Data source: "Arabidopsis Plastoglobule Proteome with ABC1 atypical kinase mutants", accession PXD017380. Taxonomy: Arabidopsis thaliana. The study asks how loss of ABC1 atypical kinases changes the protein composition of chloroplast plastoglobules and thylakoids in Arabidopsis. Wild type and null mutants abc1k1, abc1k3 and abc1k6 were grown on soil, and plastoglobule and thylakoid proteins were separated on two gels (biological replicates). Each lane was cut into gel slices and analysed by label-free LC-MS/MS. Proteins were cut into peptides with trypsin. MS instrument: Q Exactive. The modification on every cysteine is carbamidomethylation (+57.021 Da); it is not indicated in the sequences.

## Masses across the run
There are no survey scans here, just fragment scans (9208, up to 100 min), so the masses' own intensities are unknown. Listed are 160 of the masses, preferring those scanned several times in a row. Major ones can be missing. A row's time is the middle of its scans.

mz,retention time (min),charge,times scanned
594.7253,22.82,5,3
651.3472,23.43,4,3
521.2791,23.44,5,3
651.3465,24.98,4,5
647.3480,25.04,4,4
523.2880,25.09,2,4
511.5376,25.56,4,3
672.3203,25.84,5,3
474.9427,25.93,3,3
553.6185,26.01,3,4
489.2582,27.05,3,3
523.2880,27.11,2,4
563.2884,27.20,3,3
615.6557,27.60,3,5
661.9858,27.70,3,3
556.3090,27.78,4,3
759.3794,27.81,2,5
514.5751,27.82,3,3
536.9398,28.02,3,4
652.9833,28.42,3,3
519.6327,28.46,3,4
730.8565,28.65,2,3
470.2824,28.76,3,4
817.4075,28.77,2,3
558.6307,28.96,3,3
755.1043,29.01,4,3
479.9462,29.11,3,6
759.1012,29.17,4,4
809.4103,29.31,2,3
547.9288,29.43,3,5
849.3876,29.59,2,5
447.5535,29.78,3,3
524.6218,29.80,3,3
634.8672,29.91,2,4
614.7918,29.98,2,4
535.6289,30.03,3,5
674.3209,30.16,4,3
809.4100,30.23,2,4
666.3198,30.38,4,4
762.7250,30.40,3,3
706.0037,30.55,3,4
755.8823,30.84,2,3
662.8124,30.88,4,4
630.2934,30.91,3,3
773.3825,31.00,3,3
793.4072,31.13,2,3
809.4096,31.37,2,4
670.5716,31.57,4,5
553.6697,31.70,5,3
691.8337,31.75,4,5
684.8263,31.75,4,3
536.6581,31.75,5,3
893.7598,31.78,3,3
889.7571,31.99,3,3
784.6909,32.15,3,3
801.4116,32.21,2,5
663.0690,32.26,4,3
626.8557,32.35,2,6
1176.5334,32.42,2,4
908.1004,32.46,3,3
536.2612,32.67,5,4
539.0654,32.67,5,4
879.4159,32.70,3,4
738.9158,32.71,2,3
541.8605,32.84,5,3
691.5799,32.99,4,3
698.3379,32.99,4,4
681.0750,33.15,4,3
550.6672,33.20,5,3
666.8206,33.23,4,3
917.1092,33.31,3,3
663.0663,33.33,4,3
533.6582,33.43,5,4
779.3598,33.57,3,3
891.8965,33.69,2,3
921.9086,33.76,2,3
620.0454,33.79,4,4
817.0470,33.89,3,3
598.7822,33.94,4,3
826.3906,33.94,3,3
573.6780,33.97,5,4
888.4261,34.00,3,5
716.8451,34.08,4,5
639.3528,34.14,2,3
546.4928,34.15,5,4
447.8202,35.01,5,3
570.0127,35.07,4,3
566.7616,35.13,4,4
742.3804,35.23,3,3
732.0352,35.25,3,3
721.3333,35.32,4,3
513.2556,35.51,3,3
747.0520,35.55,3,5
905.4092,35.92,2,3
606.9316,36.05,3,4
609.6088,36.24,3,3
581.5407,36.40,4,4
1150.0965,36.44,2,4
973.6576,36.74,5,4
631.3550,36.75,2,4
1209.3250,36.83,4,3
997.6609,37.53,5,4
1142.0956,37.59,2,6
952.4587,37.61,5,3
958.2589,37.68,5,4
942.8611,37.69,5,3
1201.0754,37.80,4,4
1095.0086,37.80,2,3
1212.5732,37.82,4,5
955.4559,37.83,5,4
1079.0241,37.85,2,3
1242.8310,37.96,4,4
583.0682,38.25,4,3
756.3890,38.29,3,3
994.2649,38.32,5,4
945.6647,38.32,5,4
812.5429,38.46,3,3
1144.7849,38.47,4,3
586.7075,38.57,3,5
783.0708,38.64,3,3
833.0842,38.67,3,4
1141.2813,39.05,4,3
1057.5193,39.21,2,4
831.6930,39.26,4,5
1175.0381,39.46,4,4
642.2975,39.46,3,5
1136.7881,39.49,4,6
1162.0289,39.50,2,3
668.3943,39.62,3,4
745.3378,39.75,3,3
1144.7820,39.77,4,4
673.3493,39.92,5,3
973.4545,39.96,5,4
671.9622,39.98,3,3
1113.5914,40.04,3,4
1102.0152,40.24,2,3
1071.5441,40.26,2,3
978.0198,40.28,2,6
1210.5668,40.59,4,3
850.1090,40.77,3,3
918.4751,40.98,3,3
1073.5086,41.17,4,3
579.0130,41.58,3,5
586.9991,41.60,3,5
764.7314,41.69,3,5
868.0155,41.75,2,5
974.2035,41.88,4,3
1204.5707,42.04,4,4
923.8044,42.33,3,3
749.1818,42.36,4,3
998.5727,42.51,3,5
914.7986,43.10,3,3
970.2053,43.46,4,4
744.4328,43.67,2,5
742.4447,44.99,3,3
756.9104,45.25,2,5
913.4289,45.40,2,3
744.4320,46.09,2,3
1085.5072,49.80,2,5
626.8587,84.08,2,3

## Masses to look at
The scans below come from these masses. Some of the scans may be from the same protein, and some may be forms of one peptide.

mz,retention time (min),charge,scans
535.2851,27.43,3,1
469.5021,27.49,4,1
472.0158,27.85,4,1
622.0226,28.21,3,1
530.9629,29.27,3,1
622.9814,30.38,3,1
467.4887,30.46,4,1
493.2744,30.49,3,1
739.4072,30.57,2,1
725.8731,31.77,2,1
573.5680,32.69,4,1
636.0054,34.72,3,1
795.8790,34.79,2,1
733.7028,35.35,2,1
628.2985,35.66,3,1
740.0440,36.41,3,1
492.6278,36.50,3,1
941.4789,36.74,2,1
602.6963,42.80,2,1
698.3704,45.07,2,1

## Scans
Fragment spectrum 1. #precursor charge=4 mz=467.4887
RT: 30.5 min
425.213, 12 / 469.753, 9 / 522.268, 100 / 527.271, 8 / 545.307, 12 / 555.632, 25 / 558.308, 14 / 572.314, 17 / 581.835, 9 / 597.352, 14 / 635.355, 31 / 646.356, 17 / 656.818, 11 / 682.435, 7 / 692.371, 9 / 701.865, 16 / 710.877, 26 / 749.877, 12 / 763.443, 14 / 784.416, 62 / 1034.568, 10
Peak annotations:
m/z 425.213: y3
m/z 522.268: y4
m/z 555.632: y14³⁺
m/z 581.835: y10²⁺
m/z 635.355: y5
m/z 646.356: y11²⁺
m/z 701.865: y12-H2O²⁺
m/z 710.877: y12²⁺
m/z 763.443: y6
m/z 784.416: y13²⁺
m/z 1034.568: y9
Likeliest peptide: SDPFEEKDGVKLPSYR [very high, 99%]

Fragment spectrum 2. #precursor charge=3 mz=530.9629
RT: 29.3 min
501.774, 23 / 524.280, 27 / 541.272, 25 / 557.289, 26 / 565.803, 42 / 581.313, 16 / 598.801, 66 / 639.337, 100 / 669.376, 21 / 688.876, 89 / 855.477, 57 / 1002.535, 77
Peak annotations:
m/z 501.774: y8²⁺
m/z 541.272: y4
m/z 557.289: y9-NH3²⁺
m/z 565.803: y9²⁺
m/z 639.337: y10²⁺
m/z 669.376: y5
m/z 688.876: y11²⁺
m/z 855.477: y7
m/z 1002.535: y8
Likeliest peptide: TLVFQFSVKHEQK [very high, 99%]

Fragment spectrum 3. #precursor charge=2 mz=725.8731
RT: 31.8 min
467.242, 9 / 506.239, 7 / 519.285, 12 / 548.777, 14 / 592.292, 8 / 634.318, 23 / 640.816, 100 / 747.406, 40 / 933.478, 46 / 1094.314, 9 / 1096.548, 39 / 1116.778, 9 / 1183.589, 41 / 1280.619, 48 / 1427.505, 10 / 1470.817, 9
Peak annotations:
m/z 467.242: y7²⁺
m/z 519.285: y4
m/z 548.777: y8²⁺
m/z 592.292: y9²⁺
m/z 634.318: y5
m/z 640.816: y10²⁺
m/z 747.406: y6
m/z 933.478: y7
m/z 1096.548: y8
m/z 1183.589: y9
m/z 1280.619: y10
Likeliest peptide: GIPSYWIDSEKR [very high, 99%]

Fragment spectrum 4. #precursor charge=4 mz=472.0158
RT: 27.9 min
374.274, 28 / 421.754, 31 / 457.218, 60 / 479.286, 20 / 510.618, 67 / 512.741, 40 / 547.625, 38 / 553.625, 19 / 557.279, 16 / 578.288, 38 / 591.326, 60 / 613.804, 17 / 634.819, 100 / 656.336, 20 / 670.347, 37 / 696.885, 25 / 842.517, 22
Peak annotations:
m/z 374.274: y3
m/z 510.618: y13³⁺
m/z 553.625: y14³⁺
m/z 591.326: y15³⁺
m/z 634.819: b10²⁺
m/z 656.336: b5
m/z 670.347: b11²⁺
m/z 696.885: y12²⁺
Likeliest peptide: ILEHYRPPFDATAVKK [very high, 99%]

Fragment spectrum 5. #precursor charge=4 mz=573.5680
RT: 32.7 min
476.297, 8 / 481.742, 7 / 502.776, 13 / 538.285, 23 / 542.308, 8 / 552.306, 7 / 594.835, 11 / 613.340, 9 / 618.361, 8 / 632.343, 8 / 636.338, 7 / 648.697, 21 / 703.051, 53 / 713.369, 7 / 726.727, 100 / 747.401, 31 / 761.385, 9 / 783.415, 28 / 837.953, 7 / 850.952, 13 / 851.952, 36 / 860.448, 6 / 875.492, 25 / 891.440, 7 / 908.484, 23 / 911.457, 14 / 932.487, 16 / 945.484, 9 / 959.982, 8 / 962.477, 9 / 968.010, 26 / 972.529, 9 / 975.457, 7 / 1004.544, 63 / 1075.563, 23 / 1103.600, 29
Peak annotations:
m/z 502.776: y8²⁺
m/z 538.285: b9²⁺
m/z 542.308: internal YKLH
m/z 552.306: y9²⁺
m/z 594.835: b10²⁺
m/z 618.361: y5
m/z 648.697: y16³⁺
m/z 703.051: y17³⁺
m/z 726.727: y18³⁺
m/z 747.401: y6
m/z 783.415: y13²⁺
m/z 851.952: y14²⁺
m/z 875.492: y7
m/z 908.484: y15²⁺
m/z 968.010: b16²⁺
m/z 972.529: y16²⁺
m/z 1004.544: y8
m/z 1075.563: b9
m/z 1103.600: y9
Likeliest peptide: IAYKLHYGELVEKENFLPK [very high, 99%]

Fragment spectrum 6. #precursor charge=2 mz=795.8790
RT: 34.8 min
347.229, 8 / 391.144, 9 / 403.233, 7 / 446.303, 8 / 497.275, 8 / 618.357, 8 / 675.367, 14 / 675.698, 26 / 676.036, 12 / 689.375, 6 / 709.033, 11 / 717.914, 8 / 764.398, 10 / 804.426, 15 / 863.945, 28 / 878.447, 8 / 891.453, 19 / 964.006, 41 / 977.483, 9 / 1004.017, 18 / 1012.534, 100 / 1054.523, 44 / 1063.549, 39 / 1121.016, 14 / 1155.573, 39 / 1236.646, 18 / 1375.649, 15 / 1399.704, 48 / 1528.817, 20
Peak annotations:
m/z 347.229: y3
m/z 446.303: y4
m/z 618.357: y6
m/z 804.426: y7
m/z 891.453: y8
m/z 1054.523: y9
m/z 1155.573: y10
m/z 1375.649: y12
Likeliest peptide: TNGYTYSWGDVTVK [very high, 99%]

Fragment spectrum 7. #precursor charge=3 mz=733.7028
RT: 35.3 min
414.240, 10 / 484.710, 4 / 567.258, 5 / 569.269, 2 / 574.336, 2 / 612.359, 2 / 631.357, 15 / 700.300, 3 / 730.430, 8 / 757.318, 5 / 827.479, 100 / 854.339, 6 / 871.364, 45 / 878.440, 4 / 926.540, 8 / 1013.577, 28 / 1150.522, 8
Peak annotations:
m/z 414.240: y7²⁺
m/z 631.357: y5
m/z 730.430: y6
m/z 827.479: y7
Likeliest peptide: MACQIQAS(ph)RVFPVLEIEK [low, 50%]

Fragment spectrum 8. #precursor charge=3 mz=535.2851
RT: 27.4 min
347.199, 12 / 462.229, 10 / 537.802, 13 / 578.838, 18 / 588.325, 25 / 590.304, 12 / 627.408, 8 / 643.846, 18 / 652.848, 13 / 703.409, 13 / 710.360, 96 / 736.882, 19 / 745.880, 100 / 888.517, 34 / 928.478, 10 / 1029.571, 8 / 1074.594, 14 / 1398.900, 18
Peak annotations:
m/z 537.802: y9²⁺
m/z 588.325: y10²⁺
m/z 643.846: y11-H2O²⁺
m/z 652.848: y11²⁺
m/z 703.409: y6
m/z 710.360: y12²⁺
m/z 736.882: y13-H2O²⁺
m/z 745.880: y13²⁺
m/z 888.517: y8
m/z 1074.594: y9
Likeliest peptide: LADETWGKLKDAEK [very high, 99%]

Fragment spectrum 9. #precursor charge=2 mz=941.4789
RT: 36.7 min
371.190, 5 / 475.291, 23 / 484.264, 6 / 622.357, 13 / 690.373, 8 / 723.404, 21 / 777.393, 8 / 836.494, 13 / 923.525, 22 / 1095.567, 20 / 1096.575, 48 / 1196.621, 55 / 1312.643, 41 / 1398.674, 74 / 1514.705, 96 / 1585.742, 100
Peak annotations:
m/z 475.291: y4
m/z 622.357: y5
m/z 723.404: y6
m/z 836.494: y7
m/z 923.525: y8
m/z 1095.567: y10
m/z 1196.621: y11
m/z 1398.674: y13
Likeliest peptide: LAIADSDTGDSLTFSQLK [high, 90%]

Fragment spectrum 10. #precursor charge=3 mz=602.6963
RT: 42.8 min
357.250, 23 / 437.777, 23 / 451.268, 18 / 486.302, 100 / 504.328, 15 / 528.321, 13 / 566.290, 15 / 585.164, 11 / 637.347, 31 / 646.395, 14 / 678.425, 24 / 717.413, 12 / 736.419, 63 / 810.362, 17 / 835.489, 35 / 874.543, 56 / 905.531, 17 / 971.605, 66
Peak annotations:
m/z 437.777: y8²⁺
m/z 451.268: b4
m/z 486.302: y9²⁺
m/z 528.321: internal PVFLA
m/z 637.347: b5
m/z 678.425: y6
m/z 736.419: b6
m/z 835.489: b7
m/z 874.543: y8
m/z 971.605: y9
Likeliest peptide: VTHLWVVPPVFLALSK [high, 90%]

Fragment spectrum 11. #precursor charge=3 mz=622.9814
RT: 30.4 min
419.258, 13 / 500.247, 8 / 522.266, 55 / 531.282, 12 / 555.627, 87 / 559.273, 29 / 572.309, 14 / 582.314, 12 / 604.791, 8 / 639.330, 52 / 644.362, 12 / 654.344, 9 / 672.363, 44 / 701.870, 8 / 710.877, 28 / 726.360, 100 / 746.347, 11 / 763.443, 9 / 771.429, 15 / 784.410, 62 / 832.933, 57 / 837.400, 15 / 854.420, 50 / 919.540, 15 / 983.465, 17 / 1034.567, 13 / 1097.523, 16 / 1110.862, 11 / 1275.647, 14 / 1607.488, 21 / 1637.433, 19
The same neutral mass as scan 1, in a different charge state and at about the same time. Recurring here: that scan's y4, y6, y9, y12²⁺, y13²⁺ and y14³⁺.
Peak annotations:
m/z 522.266: y4
m/z 555.627: y14³⁺
m/z 701.870: y12-H2O²⁺
m/z 710.877: y12²⁺
m/z 763.443: y6
m/z 784.410: y13²⁺
m/z 832.933: y14²⁺
m/z 919.540: y8
m/z 1034.567: y9
Likeliest peptide: SDPFEEKDGVKLPSYR [high, 90%]

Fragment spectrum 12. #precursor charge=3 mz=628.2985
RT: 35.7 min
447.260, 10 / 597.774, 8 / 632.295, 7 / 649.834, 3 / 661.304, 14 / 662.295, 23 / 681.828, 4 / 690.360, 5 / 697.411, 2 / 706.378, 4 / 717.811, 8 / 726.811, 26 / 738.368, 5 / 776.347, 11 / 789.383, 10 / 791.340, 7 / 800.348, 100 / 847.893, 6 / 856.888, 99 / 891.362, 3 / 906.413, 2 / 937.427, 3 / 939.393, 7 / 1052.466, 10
Peak annotations:
m/z 597.774: y9²⁺
m/z 661.304: y5
m/z 662.295: y10²⁺
m/z 717.811: y11-H2O²⁺
m/z 726.811: y11²⁺
m/z 776.347: y6
m/z 791.340: y12-H2O²⁺
m/z 800.348: y12²⁺
m/z 847.893: y13-H2O²⁺
m/z 856.888: y13²⁺
m/z 891.362: y7
m/z 906.413: y14²⁺
Likeliest peptide: AVIFEERFDDGWENR [very high, 99%]

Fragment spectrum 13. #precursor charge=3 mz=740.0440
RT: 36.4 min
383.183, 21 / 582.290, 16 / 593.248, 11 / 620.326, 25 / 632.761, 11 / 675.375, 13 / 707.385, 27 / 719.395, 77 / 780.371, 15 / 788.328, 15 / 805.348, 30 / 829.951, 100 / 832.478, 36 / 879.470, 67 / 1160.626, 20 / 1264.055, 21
Peak annotations:
m/z 582.290: internal PGVEAQ
m/z 620.326: y6
m/z 707.385: y14²⁺
m/z 719.395: y7
m/z 788.328: b9-NH3
m/z 805.348: b9
m/z 832.478: y8
m/z 1160.626: y11
Likeliest peptide: NSGSAGM(ox)LAPGVEAQIVSVETGK [low, 60%]

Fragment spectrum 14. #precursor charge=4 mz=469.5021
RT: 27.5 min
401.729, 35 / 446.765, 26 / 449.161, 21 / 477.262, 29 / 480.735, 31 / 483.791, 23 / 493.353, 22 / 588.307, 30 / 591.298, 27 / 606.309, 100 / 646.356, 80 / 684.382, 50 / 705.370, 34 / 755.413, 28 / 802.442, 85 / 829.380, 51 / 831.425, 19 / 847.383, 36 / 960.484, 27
Peak annotations:
m/z 477.262: y4
m/z 480.735: b8²⁺
m/z 588.307: y5-H2O
m/z 606.309: y5
m/z 705.370: y6
m/z 802.442: y7
m/z 829.380: b7-H2O
m/z 847.383: b7
m/z 960.484: b8
Likeliest peptide: LEDM(ox)DVKIIPVEDSKK [high, 90%]

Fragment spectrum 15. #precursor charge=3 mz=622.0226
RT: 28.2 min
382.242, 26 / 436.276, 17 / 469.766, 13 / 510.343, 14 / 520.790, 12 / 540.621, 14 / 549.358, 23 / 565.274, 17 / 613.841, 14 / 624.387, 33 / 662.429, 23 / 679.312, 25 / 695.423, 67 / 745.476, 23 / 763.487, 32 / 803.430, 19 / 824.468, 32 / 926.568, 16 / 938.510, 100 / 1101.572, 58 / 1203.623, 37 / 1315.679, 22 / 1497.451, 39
Peak annotations:
m/z 382.242: b7²⁺
m/z 469.766: y8²⁺
m/z 510.343: y4
m/z 549.358: b5
m/z 624.387: y5
m/z 662.429: b6
m/z 695.423: y6
m/z 745.476: b7-H2O
m/z 763.487: b7
m/z 824.468: y7
m/z 938.510: y8
m/z 1101.572: y9
Likeliest peptide: KVHAILTYNEANHLIK [very high, 99%]

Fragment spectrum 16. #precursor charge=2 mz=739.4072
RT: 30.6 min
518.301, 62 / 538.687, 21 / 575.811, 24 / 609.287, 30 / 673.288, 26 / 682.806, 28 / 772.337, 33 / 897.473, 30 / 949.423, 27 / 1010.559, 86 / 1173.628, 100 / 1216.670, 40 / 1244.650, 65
Peak annotations:
m/z 518.301: y9²⁺
m/z 575.811: y10²⁺
m/z 897.473: b8
m/z 1010.559: b9
m/z 1173.628: b10
m/z 1216.670: a11
m/z 1244.650: b11
Likeliest peptide: LVDDVRQALYASK [very high, 99%]

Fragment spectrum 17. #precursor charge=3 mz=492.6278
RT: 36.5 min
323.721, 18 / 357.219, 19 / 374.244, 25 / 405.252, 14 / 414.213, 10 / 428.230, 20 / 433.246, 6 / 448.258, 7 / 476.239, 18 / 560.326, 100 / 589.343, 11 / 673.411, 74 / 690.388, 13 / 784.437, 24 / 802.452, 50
Peak annotations:
m/z 357.219: y3-NH3
m/z 374.244: y3
m/z 405.252: b3
m/z 428.230: internal LWQ
m/z 433.246: internal YVGL
m/z 448.258: internal KYVG
m/z 560.326: y4
m/z 673.411: y5
m/z 784.437: y6-H2O
m/z 802.452: y6
Likeliest peptide: LKYVGLELWQVK [high, 90%]

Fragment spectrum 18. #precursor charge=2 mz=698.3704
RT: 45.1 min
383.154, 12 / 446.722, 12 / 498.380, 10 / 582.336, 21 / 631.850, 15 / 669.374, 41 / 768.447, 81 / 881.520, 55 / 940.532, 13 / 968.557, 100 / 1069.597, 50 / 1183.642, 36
Peak annotations:
m/z 582.336: y4
m/z 631.850: y11-H2O²⁺
m/z 669.374: y5
m/z 768.447: y6
m/z 881.520: y7
m/z 968.557: y8
m/z 1069.597: y9
m/z 1183.642: y10
Likeliest peptide: DPNTSLVSFLFR [very high, 99%]

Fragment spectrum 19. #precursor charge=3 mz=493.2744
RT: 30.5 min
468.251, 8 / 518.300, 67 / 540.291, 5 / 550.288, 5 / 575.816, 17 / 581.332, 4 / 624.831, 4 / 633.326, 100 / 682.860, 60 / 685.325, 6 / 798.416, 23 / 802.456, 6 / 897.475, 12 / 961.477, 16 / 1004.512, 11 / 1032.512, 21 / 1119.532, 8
Same neutral mass as scan 16, at another charge and at about the same time. The peaks in common include scan 16's b8, y9²⁺ and y10²⁺.
Peak annotations:
m/z 468.251: y4
m/z 518.300: y9²⁺
m/z 575.816: y10²⁺
m/z 581.332: y5
m/z 633.326: y11²⁺
m/z 682.860: y12²⁺
m/z 897.475: b8
Likeliest peptide: LVDDVRQALYASK [very high, 99%]

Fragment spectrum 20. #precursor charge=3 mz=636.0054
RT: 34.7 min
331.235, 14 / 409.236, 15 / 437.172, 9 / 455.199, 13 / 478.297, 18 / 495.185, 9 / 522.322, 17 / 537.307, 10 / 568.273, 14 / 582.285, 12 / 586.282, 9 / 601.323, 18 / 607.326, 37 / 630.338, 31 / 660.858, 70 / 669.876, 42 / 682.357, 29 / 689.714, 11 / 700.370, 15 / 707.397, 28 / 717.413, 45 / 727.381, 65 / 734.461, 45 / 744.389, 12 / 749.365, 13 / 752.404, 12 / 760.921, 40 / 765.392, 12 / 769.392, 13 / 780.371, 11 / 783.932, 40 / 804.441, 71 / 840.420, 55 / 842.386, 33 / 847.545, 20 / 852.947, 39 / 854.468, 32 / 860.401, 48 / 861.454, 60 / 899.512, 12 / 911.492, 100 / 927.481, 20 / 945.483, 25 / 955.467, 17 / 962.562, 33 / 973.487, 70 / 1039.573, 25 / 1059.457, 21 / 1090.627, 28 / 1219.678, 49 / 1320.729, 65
Peak annotations:
m/z 331.235: y3
m/z 478.297: y4
m/z 537.307: y9-NH3²⁺
m/z 568.273: b6-H2O
m/z 586.282: b6
m/z 601.323: y10-H2O²⁺
m/z 630.338: precursor-NH3³⁺
m/z 660.858: y11²⁺
m/z 717.413: y12²⁺
m/z 734.461: y6
m/z 752.404: y13-NH3²⁺
m/z 760.921: y13²⁺
m/z 804.441: y14²⁺
m/z 847.545: y7
m/z 852.947: y15-NH3²⁺
m/z 861.454: y15²⁺
m/z 962.562: y8
m/z 1059.457: b10
m/z 1090.627: y9
m/z 1219.678: y10
m/z 1320.729: y11
Likeliest peptide: SPNSSITEQDIQKFIAK [very high, 99%]

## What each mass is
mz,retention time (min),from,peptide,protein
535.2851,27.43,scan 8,LADETWGKLKDAEK,CRT2
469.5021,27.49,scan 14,LEDM(ox)DVKIIPVEDSKK,ISPH
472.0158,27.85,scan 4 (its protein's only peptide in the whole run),ILEHYRPPFDATAVKK,GATA (rests on one peptide)
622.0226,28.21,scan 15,KVHAILTYNEANHLIK,CRT2
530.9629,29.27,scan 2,TLVFQFSVKHEQK,CRT2 (or a close relative)
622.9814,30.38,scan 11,SDPFEEKDGVKLPSYR,DHS2
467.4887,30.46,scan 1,SDPFEEKDGVKLPSYR,DHS2
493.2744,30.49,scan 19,LVDDVRQALYASK,PGD1
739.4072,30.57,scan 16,LVDDVRQALYASK,PGD1
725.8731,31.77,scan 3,GIPSYWIDSEKR,ISPH
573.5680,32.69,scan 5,IAYKLHYGELVEKENFLPK,ISPH
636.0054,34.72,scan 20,SPNSSITEQDIQKFIAK,4CLL7
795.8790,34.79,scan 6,TNGYTYSWGDVTVK,ISPH
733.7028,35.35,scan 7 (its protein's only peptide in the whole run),MACQIQAS(ph)RVFPVLEIEK (uncertain),"At1g65420, if the peptide is right (rests on one peptide)"
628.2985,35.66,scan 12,AVIFEERFDDGWENR,CRT2
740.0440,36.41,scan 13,NSGSAGM(ox)LAPGVEAQIVSVETGK (uncertain),"4CLL7, if the peptide is right"
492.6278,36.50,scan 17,LKYVGLELWQVK,CRT2
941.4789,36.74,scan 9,LAIADSDTGDSLTFSQLK,4CLL7
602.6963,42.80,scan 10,VTHLWVVPPVFLALSK,4CLL7
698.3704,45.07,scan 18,DPNTSLVSFLFR,4CLL7

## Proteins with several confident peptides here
- Scans 2, 8, 12, 15 and 17: 5 peptides of Calreticulin-2 (CRT2, Q38858). These scans cover residues 23-37, 93-105, 146-161, 315-326 and 346-359 of its 424 residues. 1 of the peptides could also come from a close relative.
- Scans 3, 5, 6 and 14: 4 peptides of 4-hydroxy-3-methylbut-2-enyl diphosphate reductase, chloroplastic (ISPH, Q94B35). These scans cover residues 101-114, 160-175, 393-404 and 411-429 of its 466 residues.
- Scans 9, 10, 18 and 20: 4 peptides of 4-coumarate--CoA ligase-like 7 (4CLL7, Q9M0X9). These scans cover residues 24-35, 44-61, 282-297 and 490-506 of its 544 residues. Scan 13 may belong here too.